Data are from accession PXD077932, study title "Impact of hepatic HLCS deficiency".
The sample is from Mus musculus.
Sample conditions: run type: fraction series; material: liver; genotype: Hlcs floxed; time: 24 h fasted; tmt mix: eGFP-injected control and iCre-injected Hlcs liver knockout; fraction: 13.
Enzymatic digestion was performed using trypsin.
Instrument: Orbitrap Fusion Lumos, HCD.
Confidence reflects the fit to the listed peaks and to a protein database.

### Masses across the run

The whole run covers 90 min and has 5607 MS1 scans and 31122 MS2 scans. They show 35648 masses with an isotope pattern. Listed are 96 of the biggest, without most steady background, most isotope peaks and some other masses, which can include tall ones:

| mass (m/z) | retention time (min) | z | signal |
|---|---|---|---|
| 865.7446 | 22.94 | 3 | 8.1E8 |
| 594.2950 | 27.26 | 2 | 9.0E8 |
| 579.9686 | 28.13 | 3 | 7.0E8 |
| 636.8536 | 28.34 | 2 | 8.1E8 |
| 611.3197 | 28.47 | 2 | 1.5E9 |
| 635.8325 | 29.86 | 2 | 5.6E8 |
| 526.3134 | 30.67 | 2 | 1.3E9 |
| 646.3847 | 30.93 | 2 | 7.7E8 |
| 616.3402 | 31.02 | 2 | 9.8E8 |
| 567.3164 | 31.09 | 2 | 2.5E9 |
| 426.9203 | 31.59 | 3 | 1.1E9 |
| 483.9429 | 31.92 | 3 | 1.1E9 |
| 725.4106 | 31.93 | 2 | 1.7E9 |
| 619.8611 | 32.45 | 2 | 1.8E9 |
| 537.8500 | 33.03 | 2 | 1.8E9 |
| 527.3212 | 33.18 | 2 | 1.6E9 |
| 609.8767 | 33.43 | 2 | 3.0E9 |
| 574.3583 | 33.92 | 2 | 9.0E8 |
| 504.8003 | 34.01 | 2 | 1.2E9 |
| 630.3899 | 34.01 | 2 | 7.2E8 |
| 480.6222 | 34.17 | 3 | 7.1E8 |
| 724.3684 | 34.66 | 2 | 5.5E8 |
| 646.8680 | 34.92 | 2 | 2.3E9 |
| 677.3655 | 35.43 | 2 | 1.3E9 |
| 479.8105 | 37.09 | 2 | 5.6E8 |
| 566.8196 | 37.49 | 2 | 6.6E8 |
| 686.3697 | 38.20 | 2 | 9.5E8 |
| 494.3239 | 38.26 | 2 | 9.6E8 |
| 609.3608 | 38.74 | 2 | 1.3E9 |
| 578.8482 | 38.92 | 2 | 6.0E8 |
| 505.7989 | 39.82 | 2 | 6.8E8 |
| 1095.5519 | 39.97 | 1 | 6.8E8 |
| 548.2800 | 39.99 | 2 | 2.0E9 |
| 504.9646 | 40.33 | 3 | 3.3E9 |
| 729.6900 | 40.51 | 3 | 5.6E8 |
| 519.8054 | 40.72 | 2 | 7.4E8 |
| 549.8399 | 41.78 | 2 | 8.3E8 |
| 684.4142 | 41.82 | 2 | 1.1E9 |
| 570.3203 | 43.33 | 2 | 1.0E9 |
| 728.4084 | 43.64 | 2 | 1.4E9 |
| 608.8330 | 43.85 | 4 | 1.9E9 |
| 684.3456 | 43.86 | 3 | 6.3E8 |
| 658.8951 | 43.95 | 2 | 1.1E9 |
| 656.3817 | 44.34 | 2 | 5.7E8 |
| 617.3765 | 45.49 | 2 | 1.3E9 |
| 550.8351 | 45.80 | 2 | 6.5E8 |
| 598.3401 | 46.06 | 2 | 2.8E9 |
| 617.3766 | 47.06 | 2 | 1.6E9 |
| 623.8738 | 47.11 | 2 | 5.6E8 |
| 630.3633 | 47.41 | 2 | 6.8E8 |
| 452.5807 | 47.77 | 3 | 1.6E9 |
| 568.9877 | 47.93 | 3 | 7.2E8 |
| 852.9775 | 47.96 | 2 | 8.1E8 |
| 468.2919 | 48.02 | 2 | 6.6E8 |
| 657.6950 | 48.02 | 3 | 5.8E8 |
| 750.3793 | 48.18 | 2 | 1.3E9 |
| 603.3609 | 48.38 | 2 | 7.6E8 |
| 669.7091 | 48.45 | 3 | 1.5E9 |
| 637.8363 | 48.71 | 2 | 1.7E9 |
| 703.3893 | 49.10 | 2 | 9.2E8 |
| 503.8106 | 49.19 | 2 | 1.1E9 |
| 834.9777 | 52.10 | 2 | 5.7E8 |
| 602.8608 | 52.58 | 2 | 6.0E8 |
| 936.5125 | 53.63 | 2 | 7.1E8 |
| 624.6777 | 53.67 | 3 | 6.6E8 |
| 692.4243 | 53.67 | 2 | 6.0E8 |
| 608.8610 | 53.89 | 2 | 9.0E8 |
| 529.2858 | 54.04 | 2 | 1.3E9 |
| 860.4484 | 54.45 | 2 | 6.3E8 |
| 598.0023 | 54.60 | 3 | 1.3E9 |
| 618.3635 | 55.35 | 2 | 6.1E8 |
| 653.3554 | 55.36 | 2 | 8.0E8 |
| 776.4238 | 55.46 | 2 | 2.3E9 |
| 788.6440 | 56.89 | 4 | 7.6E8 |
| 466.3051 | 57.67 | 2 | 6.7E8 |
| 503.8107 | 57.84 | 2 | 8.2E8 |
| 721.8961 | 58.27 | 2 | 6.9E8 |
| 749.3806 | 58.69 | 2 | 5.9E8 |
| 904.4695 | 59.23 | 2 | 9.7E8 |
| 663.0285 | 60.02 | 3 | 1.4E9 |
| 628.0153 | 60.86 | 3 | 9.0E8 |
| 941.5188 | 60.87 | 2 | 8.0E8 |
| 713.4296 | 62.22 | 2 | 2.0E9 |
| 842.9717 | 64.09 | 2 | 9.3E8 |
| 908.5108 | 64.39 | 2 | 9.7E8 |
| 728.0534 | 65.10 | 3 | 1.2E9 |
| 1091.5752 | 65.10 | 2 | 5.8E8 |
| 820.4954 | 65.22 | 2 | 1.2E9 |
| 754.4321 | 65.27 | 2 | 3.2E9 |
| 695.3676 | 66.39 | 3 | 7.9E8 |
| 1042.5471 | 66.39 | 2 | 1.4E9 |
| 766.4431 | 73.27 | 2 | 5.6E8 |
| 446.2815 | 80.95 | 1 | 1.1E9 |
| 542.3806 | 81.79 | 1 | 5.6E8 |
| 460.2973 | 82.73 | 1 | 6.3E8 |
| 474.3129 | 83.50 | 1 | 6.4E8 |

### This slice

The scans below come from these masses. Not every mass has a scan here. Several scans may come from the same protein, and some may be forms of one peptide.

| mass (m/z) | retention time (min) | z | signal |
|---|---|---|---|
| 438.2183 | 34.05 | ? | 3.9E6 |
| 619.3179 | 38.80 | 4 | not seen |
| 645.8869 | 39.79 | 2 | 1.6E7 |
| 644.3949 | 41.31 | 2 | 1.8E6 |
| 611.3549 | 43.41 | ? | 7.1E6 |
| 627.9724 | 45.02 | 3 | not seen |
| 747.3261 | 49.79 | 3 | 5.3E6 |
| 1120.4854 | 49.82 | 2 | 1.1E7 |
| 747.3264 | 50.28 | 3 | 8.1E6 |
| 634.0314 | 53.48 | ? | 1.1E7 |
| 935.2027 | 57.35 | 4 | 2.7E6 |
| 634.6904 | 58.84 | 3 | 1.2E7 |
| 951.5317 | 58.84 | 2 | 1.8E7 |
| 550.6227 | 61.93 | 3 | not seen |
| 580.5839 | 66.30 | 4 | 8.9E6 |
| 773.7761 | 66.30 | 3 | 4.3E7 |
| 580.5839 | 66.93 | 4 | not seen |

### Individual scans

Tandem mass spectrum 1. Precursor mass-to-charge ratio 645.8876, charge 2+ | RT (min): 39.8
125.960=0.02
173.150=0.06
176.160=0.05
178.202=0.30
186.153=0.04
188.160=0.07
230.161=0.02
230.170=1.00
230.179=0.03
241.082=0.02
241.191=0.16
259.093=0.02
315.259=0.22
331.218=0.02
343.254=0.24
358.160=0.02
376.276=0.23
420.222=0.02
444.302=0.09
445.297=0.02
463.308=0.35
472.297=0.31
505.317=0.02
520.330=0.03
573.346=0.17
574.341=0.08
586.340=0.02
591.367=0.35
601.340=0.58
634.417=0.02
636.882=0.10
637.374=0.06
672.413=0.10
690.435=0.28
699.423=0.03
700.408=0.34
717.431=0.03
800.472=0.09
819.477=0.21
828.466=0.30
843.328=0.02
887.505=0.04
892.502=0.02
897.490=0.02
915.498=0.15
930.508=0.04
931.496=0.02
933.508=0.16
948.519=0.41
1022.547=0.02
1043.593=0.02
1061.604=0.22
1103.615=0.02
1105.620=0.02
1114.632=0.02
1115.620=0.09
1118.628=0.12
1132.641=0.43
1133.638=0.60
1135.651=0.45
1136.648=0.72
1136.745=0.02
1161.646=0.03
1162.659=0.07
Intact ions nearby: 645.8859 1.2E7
Ranking:
1. [TMT6plex]-LEEVQSK[TMT6plex] (confidence 0.99)
Fragment assignments:
230.170	intact tag
241.082	internal-EE-H2O
259.093	internal-EE
315.259	a1
343.254	b1
358.160	internal-EEV
376.276	y1
444.302	a2
445.297	y2-H2O
463.308	y2
472.297	b2
573.346	a3
574.341	y3-NH3
591.367	y3
601.340	b3
636.882	precursor-H2O 2+
637.374	precursor-NH3 2+
672.413	a4
690.435	y4
700.408	b4
800.472	a5
819.477	y5
828.466	b5
887.505	a6
897.490	b6-H2O
915.498	b6
930.508	y6-H2O
931.496	y6-NH3
948.519	y6

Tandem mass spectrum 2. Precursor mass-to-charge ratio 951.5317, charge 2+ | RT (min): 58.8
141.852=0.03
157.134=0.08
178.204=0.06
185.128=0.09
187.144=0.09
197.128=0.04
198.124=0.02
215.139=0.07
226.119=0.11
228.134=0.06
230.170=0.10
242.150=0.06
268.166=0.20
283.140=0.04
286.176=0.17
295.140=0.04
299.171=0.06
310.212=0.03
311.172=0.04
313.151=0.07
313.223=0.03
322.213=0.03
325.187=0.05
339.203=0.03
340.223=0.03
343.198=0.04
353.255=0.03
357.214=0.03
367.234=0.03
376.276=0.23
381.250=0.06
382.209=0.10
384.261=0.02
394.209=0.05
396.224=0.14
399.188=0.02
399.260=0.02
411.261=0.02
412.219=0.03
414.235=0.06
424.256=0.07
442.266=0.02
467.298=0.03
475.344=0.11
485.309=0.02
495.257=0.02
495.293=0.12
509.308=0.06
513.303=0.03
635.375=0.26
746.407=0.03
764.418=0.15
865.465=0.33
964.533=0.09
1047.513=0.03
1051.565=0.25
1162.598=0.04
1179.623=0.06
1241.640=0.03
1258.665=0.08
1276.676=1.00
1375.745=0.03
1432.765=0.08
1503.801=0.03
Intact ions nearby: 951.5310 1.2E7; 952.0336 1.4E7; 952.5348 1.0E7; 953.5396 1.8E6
Ranking:
1. AITIAGVPQSVTEC[Carbamidomethyl]VK[TMT6plex] (confidence 0.99)
Fragment assignments:
157.134	a2
185.128	b2
187.144	internal-IT-CO
197.128	internal-VP
198.124	internal-PQ-CO
215.139	internal-IT
226.119	internal-PQ
228.134	internal-AGV
230.170	intact tag
242.150	internal-IAG
268.166	b3-H2O
286.176	b3
295.140	internal-PQS-H2O
313.151	internal-PQS
325.187	internal-VPQ
343.198	internal-TIAG
376.276	y1
381.250	b4-H2O
382.209	internal-GVPQ
399.260	b4
412.219	internal-VPQS
475.344	y2
509.308	b6-H2O
635.375	y3
746.407	y4-H2O
764.418	y4
865.465	y5
964.533	y6
1051.565	y7
1162.598	y8-NH3
1179.623	y8
1258.665	y9-H2O
1276.676	y9
1375.745	y10
1432.765	y11
1503.801	y12

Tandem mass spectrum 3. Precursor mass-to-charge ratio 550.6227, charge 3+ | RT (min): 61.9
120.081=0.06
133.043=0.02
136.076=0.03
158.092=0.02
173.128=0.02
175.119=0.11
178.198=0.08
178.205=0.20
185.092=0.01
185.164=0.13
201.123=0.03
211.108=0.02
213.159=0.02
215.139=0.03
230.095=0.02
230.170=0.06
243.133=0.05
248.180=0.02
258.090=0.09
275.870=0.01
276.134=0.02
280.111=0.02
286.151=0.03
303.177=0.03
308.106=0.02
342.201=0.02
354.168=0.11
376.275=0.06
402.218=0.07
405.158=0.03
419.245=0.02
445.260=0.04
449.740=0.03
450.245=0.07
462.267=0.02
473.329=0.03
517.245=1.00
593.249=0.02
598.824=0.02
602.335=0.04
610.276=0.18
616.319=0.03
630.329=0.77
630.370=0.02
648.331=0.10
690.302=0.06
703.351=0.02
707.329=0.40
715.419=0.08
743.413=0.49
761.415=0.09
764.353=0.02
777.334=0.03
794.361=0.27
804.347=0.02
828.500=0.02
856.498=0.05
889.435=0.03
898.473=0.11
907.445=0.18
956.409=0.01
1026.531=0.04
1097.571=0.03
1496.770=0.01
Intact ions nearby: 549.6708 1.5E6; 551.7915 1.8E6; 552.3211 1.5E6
Ranking:
1. [TMT6plex]-GDDILLSPC[Carbamidomethyl]FQR (confidence 0.99)
Fragment assignments:
120.081	Imm-F
133.043	Imm-C(cam)
158.092	y1-NH3
173.128	internal-LS-CO
175.119	y1
185.092	internal-SP
201.123	internal-LS
230.095	internal-PC[Carbamidomethyl]-CO
230.170	intact tag
258.090	internal-PC[Carbamidomethyl]
276.134	internal-FQ
280.111	internal-C[Carbamidomethyl]F-CO
286.151	y2-NH3
303.177	y2
308.106	internal-C[Carbamidomethyl]F
342.201	internal-DIL
354.168	y5 2+
402.218	b2
405.158	internal-PC[Carbamidomethyl]F
450.245	y3
517.245	b3
593.249	y4-NH3
602.335	a4
610.276	y4
630.329	b4
690.302	y5-NH3
707.329	y5
715.419	a5
743.413	b5
777.334	y6-NH3
794.361	y6
828.500	a6
856.498	b6
889.435	y7-H2O
907.445	y7

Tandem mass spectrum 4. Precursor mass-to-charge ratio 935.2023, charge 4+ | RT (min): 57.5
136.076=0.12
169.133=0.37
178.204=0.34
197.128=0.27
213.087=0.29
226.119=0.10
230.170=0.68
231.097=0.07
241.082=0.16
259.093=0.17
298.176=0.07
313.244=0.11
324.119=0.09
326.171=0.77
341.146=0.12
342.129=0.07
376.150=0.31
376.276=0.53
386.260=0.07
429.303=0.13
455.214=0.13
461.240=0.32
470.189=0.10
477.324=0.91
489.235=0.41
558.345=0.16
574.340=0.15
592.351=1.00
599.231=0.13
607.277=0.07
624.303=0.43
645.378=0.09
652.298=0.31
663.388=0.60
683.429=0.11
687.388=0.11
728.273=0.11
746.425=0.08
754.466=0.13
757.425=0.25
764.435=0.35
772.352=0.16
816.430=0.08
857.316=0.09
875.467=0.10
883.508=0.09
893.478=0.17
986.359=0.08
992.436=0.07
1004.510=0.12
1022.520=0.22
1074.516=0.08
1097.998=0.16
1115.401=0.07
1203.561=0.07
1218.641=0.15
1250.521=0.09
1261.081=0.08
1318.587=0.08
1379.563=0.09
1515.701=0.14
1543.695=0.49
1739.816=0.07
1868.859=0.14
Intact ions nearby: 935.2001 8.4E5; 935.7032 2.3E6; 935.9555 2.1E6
Ranking:
1. YPDLYPQDEEEEEEAK[TMT6plex]PVEPVEETADTK[TMT6plex] (confidence 0.99)
Fragment assignments:
136.076	Imm-Y
169.133	internal-PV-CO
197.128	internal-PV
213.087	internal-PD
226.119	internal-PQ
230.170	intact tag
231.097	internal-ET
241.082	internal-EE-H2O
259.093	internal-EE
326.171	internal-PDL
341.146	internal-PQD
376.150	b3
376.276	y1
429.303	internal-AK[TMT6plex]
455.214	internal-EPVE
461.240	a4
470.189	internal-PQDE
477.324	y2
489.235	b4
558.345	internal-EAK[TMT6plex]
574.340	y3-H2O
592.351	y3
599.231	internal-PQDEE
624.303	a5
645.378	y4-H2O
652.298	b5
663.388	y4
683.429	internal-K[TMT6plex]PVE
687.388	internal-EEAK[TMT6plex]
728.273	internal-PQDEEE
746.425	y5-H2O
764.435	y5
875.467	y6-H2O
893.478	y6
992.436	b8
1004.510	y7-H2O
1022.520	y7
1097.998	b16 2+
1218.641	y9
1250.521	b10
1379.563	b11

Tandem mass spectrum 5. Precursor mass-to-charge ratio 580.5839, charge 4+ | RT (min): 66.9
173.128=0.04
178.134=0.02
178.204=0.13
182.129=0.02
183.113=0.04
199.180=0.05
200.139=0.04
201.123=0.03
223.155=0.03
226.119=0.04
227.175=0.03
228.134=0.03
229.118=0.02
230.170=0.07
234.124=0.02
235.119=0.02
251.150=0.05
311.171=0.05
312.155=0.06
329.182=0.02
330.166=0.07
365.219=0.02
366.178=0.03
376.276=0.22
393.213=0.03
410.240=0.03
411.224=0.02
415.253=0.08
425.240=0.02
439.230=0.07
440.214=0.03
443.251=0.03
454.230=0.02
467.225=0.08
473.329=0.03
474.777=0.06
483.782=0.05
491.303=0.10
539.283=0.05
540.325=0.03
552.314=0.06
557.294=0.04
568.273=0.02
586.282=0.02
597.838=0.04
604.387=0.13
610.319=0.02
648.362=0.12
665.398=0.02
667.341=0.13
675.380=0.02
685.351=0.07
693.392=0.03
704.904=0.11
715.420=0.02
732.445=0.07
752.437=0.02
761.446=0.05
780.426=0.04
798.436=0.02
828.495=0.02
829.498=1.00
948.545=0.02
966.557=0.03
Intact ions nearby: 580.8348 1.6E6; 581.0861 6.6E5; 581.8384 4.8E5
Ranking:
1. QVTVEAGILLTDLHPQLDK[TMT6plex] (confidence 0.99)
Fragment assignments:
173.128	internal-VT-CO
183.113	internal-VT-H2O
199.180	internal-IL-CO
200.139	a2
201.123	internal-VT
223.155	internal-LH-CO
226.119	internal-PQ
227.175	internal-IL
228.134	b2
229.118	internal-VE
230.170	intact tag
235.119	internal-HP
251.150	internal-LH
311.171	b3-H2O
312.155	b3-NH3
329.182	b3
330.166	internal-TVE
366.178	internal-DLH
376.276	y1
410.240	b4-H2O
411.224	b4-NH3
415.253	y5 2+
443.251	internal-LLTD
454.230	internal-PQLD
467.225	internal-TDLH
474.777	y6-H2O 2+
483.782	y6 2+
491.303	y2
539.283	b5-H2O
540.325	y7 2+
557.294	b5
597.838	y8 2+
604.387	y3
610.319	b6-H2O
648.362	y9 2+
667.341	b7-H2O
685.351	b7
704.904	y10 2+
715.420	y4-NH3
732.445	y4
752.437	y11-H2O 2+
761.446	y11 2+
780.426	b8-H2O
798.436	b8
829.498	y5
948.545	y6-H2O
966.557	y6

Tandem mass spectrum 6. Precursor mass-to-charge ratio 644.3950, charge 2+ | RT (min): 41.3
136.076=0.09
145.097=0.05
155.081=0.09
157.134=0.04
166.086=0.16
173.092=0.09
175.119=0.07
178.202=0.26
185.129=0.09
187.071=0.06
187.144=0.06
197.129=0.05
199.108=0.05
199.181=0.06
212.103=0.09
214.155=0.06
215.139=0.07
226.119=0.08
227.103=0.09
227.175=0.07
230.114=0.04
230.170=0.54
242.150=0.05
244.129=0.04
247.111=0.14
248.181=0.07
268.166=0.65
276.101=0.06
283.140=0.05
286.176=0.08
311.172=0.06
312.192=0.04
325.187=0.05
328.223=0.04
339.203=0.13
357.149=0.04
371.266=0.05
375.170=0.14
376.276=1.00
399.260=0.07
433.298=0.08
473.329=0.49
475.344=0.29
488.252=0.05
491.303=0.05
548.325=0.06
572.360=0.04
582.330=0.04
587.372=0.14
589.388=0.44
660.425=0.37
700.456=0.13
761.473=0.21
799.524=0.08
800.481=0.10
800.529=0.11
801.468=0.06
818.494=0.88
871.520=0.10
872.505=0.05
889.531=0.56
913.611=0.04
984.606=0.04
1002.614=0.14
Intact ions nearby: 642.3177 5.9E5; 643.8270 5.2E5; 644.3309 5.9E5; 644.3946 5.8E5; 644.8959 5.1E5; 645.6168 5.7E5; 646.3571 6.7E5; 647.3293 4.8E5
Ranking:
1. ATILAGTANVK[TMT6plex] (confidence 0.99)
Fragment assignments:
145.097	a2
155.081	b2-H2O
157.134	internal-LA-CO
173.092	b2
185.129	internal-LA
187.144	internal-TI-CO
197.129	internal-TI-H2O
199.181	internal-IL-CO
212.103	internal-AGT-H2O
215.139	internal-TI
227.175	internal-IL
230.114	internal-AGT
230.170	intact tag
242.150	internal-LAG
268.166	b3-H2O
286.176	b3
328.223	internal-TIL
371.266	a4
376.276	y1
399.260	b4
475.344	y2
572.360	y3-NH3
589.388	y3
660.425	y4
761.473	y5
800.481	y6-H2O
801.468	y6-NH3
818.494	y6
871.520	y7-H2O
872.505	y7-NH3
889.531	y7
984.606	y8-H2O
1002.614	y8

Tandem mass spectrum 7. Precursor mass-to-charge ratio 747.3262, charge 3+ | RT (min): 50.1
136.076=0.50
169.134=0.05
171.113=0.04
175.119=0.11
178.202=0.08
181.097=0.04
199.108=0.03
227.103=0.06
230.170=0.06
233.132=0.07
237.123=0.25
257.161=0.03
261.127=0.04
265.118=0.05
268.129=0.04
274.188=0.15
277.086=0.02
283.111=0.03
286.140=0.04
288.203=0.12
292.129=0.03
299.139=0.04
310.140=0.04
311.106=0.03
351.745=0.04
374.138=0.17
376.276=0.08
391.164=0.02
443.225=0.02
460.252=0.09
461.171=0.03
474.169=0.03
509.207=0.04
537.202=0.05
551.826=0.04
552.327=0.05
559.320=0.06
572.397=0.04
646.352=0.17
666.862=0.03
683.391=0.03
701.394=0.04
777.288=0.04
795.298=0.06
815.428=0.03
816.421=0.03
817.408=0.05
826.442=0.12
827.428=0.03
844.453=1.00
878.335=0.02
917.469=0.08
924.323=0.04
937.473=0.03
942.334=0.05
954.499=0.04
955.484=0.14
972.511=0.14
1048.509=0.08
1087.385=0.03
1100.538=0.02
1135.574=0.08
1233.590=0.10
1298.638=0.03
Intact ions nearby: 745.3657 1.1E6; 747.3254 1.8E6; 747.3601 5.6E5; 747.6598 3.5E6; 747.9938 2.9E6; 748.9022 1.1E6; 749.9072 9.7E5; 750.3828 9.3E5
Ranking:
1. TYGC[Carbamidomethyl]SPEM[Oxidation]YYQPTSVGEVR (confidence 0.99)
Fragment assignments:
136.076	Imm-Y
171.113	internal-PT-CO
175.119	y1
181.097	internal-PT-H2O
199.108	internal-PT
227.103	internal-PE
237.123	a2
257.161	y2-NH3
265.118	b2
268.129	internal-PTS-H2O
274.188	y2
277.086	internal-EM[Oxidation]
283.111	internal-M[Oxidation]Y-CO
286.140	internal-PTS
292.129	internal-YQ
311.106	internal-M[Oxidation]Y
374.138	internal-PEM[Oxidation]
443.225	y4-NH3
460.252	y4
461.171	internal-SPEM[Oxidation]
474.169	internal-M[Oxidation]YY
537.202	internal-PEM[Oxidation]Y
559.320	y5
646.352	y6
777.288	b7-H2O
795.298	b7
826.442	y8-H2O
827.428	y8-NH3
844.453	y8
878.335	b8-CH4SO
924.323	b8-H2O
942.334	b8
954.499	y9-H2O
955.484	y9-NH3
972.511	y9
1087.385	b9-H2O
1135.574	y10
1298.638	y11

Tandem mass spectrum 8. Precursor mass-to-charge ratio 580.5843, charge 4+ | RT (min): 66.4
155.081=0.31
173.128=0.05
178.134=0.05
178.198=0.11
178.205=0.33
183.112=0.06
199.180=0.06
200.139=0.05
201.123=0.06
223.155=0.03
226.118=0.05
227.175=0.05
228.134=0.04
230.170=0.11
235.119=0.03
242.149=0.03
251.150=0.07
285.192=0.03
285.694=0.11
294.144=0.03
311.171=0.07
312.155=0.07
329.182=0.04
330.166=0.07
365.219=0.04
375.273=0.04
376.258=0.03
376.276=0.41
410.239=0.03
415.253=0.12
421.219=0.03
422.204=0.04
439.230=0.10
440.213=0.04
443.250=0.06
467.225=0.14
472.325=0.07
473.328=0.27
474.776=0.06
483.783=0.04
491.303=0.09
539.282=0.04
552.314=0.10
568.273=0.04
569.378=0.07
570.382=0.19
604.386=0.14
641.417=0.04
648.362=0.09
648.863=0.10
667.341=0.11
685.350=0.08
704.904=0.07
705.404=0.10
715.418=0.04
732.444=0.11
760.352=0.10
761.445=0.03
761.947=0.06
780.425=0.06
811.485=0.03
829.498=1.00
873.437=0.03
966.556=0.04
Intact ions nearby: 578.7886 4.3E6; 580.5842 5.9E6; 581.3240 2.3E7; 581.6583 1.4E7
Same precursor as scan 5. The peaks in common include that scan's y4, y5, y5 2+, y6, y6 2+, y9 2+, y10 2+ and y11 2+.
Ranking:
1. QVTVEAGILLTDLHPQLDK[TMT6plex] (confidence 0.99)
Fragment assignments:
173.128	internal-VT-CO
183.112	internal-VT-H2O
199.180	internal-IL-CO
200.139	a2
201.123	internal-VT
223.155	internal-LH-CO
226.118	internal-PQ
227.175	internal-IL
228.134	b2
230.170	intact tag
235.119	internal-HP
242.149	internal-QL
251.150	internal-LH
311.171	b3-H2O
312.155	b3-NH3
329.182	b3
330.166	internal-TVE
376.276	y1
410.239	b4-H2O
415.253	y5 2+
443.250	internal-LLTD
467.225	internal-TDLH
474.776	y6-H2O 2+
483.783	y6 2+
491.303	y2
539.282	b5-H2O
604.386	y3
648.362	y9 2+
648.863	y9 2+ isotope
667.341	b7-H2O
685.350	b7
704.904	y10 2+
705.404	y10 2+ isotope
715.418	y4-NH3
732.444	y4
761.445	y11 2+
780.425	b8-H2O
811.485	y5-H2O
829.498	y5
966.556	y6

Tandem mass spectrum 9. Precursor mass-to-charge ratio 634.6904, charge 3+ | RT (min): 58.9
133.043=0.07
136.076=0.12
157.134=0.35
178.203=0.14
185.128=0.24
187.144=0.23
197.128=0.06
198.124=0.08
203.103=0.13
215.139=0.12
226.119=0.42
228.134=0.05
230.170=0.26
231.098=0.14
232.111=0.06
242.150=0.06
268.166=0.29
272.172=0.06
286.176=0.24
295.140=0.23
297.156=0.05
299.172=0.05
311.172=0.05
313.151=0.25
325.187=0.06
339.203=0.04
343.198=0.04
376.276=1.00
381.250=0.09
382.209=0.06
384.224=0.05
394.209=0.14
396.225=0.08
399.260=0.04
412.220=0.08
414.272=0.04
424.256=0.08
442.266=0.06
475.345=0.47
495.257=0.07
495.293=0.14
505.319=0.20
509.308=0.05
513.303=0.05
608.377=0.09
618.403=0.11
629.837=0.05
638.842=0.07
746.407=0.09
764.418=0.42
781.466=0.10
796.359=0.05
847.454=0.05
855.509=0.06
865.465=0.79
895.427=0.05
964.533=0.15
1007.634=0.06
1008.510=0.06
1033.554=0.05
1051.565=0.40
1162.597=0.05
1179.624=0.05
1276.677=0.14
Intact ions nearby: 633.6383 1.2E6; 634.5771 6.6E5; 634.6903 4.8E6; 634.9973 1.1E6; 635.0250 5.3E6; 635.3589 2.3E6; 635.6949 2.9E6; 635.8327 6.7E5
The same neutral mass as scan 2, at another charge and at about the same time. Recurring here: scan 2's y1, y2, y4, y5, y6, y7, y8 and y9.
Ranking:
1. AITIAGVPQSVTEC[Carbamidomethyl]VK[TMT6plex] (confidence 0.99)
Fragment assignments:
133.043	Imm-C(cam)
157.134	a2
185.128	b2
187.144	internal-IT-CO
197.128	internal-VP
198.124	internal-PQ-CO
203.103	internal-TE-CO
215.139	internal-IT
226.119	internal-PQ
228.134	internal-AGV
230.170	intact tag
231.098	internal-TE
242.150	internal-IAG
268.166	b3-H2O
286.176	b3
295.140	internal-PQS-H2O
313.151	internal-PQS
325.187	internal-VPQ
343.198	internal-TIAG
376.276	y1
381.250	b4-H2O
382.209	internal-GVPQ
399.260	b4
412.220	internal-VPQS
475.345	y2
509.308	b6-H2O
608.377	b7-H2O
629.837	y9-H2O 2+
638.842	y9 2+
746.407	y4-H2O
764.418	y4
847.454	y5-H2O
865.465	y5
964.533	y6
1033.554	y7-H2O
1051.565	y7
1162.597	y8-NH3
1179.624	y8
1276.677	y9

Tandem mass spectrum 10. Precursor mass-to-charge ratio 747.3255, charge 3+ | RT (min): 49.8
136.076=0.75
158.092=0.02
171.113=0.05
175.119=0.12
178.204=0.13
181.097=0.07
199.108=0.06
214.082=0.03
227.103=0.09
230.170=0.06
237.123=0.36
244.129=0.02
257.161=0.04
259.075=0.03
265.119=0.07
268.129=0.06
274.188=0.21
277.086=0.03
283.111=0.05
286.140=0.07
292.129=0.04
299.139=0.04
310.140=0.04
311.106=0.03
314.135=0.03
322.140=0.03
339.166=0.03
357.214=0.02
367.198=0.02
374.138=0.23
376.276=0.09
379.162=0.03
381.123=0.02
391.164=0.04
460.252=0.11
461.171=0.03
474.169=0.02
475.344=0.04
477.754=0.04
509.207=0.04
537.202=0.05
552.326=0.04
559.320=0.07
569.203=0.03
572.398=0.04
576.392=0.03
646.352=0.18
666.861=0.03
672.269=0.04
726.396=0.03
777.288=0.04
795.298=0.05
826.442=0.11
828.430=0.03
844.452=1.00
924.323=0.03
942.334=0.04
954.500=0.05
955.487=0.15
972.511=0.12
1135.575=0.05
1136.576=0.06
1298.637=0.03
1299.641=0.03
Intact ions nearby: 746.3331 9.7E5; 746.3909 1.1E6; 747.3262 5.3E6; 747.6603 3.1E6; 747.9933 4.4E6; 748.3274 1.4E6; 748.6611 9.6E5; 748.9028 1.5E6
Same precursor as scan 7 and at about the same time. Shared peaks include that scan's y2, y4, y5, y6, y8, y9, y10 and y11.
Ranking:
1. TYGC[Carbamidomethyl]SPEM[Oxidation]YYQPTSVGEVR (confidence 0.99)
Fragment assignments:
136.076	Imm-Y
158.092	y1-NH3
171.113	internal-PT-CO
175.119	y1
181.097	internal-PT-H2O
199.108	internal-PT
227.103	internal-PE
237.123	a2
244.129	internal-SVG
257.161	y2-NH3
259.075	internal-EM[Oxidation]-H2O
265.119	b2
268.129	internal-PTS-H2O
274.188	y2
277.086	internal-EM[Oxidation]
283.111	internal-M[Oxidation]Y-CO
286.140	internal-PTS
292.129	internal-YQ
311.106	internal-M[Oxidation]Y
314.135	internal-SPE
322.140	b3
374.138	internal-PEM[Oxidation]
381.123	internal-YGC[Carbamidomethyl]
460.252	y4
461.171	internal-SPEM[Oxidation]
474.169	internal-M[Oxidation]YY
477.754	y9-H2O 2+
537.202	internal-PEM[Oxidation]Y
559.320	y5
569.203	b5
646.352	y6
777.288	b7-H2O
795.298	b7
826.442	y8-H2O
844.452	y8
924.323	b8-H2O
942.334	b8
954.500	y9-H2O
955.487	y9-NH3
972.511	y9
1135.575	y10
1136.576	y10 isotope
1298.637	y11
1299.641	y11 isotope

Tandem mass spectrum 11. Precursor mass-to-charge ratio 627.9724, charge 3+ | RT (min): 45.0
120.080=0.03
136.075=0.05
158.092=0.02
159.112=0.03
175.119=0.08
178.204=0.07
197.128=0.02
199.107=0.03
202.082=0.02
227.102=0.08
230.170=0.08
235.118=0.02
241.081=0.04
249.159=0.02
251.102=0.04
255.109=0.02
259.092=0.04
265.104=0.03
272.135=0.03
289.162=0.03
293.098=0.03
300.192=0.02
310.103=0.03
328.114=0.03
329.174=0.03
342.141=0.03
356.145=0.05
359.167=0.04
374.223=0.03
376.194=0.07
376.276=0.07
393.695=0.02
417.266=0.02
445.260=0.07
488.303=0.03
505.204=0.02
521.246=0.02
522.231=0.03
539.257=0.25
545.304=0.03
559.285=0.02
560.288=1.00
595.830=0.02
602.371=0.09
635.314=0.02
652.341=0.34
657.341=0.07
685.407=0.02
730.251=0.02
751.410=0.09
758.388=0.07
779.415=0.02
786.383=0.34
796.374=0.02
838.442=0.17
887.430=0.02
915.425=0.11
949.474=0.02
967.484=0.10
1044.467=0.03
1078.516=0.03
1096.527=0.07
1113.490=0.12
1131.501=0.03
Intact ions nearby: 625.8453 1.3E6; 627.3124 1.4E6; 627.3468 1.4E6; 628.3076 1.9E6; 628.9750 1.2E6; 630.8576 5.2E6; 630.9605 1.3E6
Ranking:
1. [TMT6plex]-GSADPEEESVLYSNR (confidence 0.99)
Fragment assignments:
136.075	Imm-Y
158.092	y1-NH3
175.119	y1
199.107	internal-PE-CO
202.082	internal-SN
227.102	internal-PE
230.170	intact tag
241.081	internal-EE-H2O
251.102	internal-YS
259.092	internal-EE
272.135	y2-NH3
289.162	y2
300.192	internal-SVL
356.145	internal-PEE
359.167	y3-NH3
374.223	b2
376.194	y3
417.266	a3
445.260	b3
521.246	y4-H2O
522.231	y4-NH3
539.257	y4
560.288	b4
635.314	y5-NH3
652.341	y5
657.341	b5
751.410	y6
758.388	a6
786.383	b6
838.442	y7
887.430	a7
915.425	b7
949.474	y8-H2O
967.484	y8
1044.467	b8
1078.516	y9-H2O
1096.527	y9
1113.490	b9-H2O
1131.501	b9

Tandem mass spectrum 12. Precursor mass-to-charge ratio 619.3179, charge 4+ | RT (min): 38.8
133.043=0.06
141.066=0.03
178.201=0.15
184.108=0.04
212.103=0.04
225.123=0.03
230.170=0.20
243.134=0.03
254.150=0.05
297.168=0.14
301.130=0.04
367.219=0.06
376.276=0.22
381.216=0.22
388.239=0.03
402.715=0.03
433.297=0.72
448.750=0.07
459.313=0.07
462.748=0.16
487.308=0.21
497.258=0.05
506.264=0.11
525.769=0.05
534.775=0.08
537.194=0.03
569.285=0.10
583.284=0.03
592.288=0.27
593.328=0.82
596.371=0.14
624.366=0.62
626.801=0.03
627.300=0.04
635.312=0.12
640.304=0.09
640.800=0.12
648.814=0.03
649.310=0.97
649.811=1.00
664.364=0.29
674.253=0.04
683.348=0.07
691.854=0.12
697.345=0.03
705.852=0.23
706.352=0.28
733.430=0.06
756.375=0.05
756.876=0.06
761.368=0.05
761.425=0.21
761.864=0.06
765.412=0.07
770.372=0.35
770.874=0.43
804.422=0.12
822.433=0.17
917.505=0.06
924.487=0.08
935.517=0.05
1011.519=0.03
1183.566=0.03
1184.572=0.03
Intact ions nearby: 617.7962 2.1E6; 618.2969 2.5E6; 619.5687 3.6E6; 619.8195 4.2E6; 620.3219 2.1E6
Ranking:
1. [TMT6plex]-TGVHHYSGN[Deamidated]NIELGTAC[Carbamidomethyl]GK[TMT6plex] (confidence 0.95)
Fragment assignments:
133.043	Imm-C(cam)
225.123	internal-IE-H2O
230.170	intact tag
243.134	internal-IE
297.168	y3 2+
301.130	internal-HY
376.276	y1
381.216	b5 2+
388.239	b2
402.715	y6-H2O 2+
433.297	y2
459.313	a3
462.748	b6 2+
487.308	b3
497.258	b7-H2O 2+
506.264	b7 2+
525.769	b8-H2O 2+
534.775	b8 2+
583.284	b9-H2O 2+
592.288	b9 2+
593.328	y3
596.371	a4
624.366	b4
640.304	b10-H2O 2+
640.800	b10-NH3 2+
649.310	b10 2+
649.811	b10 2+ isotope
664.364	y4
705.852	b11 2+
706.352	b11 2+ isotope
733.430	a5
761.368	b12-H2O 2+
761.425	b5
761.864	b12-NH3 2+
765.412	y5
770.372	b12 2+
770.874	b12 2+ isotope
804.422	y6-H2O
822.433	y6
917.505	y7-H2O
924.487	b6
935.517	y7
1011.519	b7
1183.566	b9
1184.572	b9 isotope

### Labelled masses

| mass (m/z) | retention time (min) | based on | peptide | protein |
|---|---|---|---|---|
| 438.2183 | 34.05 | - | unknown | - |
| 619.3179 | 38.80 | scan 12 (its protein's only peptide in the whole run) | [TMT6plex]-TGVHHYSGN[Deamidated]NIELGTAC[Carbamidomethyl]GK[TMT6plex] | Rpl30 (rests on one peptide) |
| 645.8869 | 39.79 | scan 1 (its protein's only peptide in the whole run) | [TMT6plex]-LEEVQSK[TMT6plex] | Galk2 (rests on one peptide) |
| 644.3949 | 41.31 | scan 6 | ATILAGTANVK[TMT6plex] | Golga5 |
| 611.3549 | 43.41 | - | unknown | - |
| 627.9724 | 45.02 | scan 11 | [TMT6plex]-GSADPEEESVLYSNR | Tomm34 |
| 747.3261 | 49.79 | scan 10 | TYGC[Carbamidomethyl]SPEM[Oxidation]YYQPTSVGEVR | Gulo |
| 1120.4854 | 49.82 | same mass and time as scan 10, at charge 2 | TYGC[Carbamidomethyl]SPEM[Oxidation]YYQPTSVGEVR | Gulo |
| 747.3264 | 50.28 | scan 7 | TYGC[Carbamidomethyl]SPEM[Oxidation]YYQPTSVGEVR | Gulo |
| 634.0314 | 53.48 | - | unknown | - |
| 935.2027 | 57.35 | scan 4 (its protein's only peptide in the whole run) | YPDLYPQDEEEEEEAK[TMT6plex]PVEPVEETADTK[TMT6plex] | Chchd4 (rests on one peptide) |
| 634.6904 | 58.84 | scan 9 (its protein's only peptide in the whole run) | AITIAGVPQSVTEC[Carbamidomethyl]VK[TMT6plex] | Pcbp1 (rests on one peptide) |
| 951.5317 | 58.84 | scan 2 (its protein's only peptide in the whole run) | AITIAGVPQSVTEC[Carbamidomethyl]VK[TMT6plex] | Pcbp1 (rests on one peptide) |
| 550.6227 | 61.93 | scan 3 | [TMT6plex]-GDDILLSPC[Carbamidomethyl]FQR | Gulo |
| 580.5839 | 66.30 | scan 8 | QVTVEAGILLTDLHPQLDK[TMT6plex] | Gulo |
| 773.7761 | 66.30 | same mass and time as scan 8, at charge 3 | QVTVEAGILLTDLHPQLDK[TMT6plex] | Gulo |
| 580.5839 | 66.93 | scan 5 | QVTVEAGILLTDLHPQLDK[TMT6plex] | Gulo |

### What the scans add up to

- Scans 3, 5, 7, 8 and 10: 3 peptides of L-gulonolactone oxidase (Gulo, P58710). These scans cover residues 16-34, 84-102 and 346-357 of its 440 residues.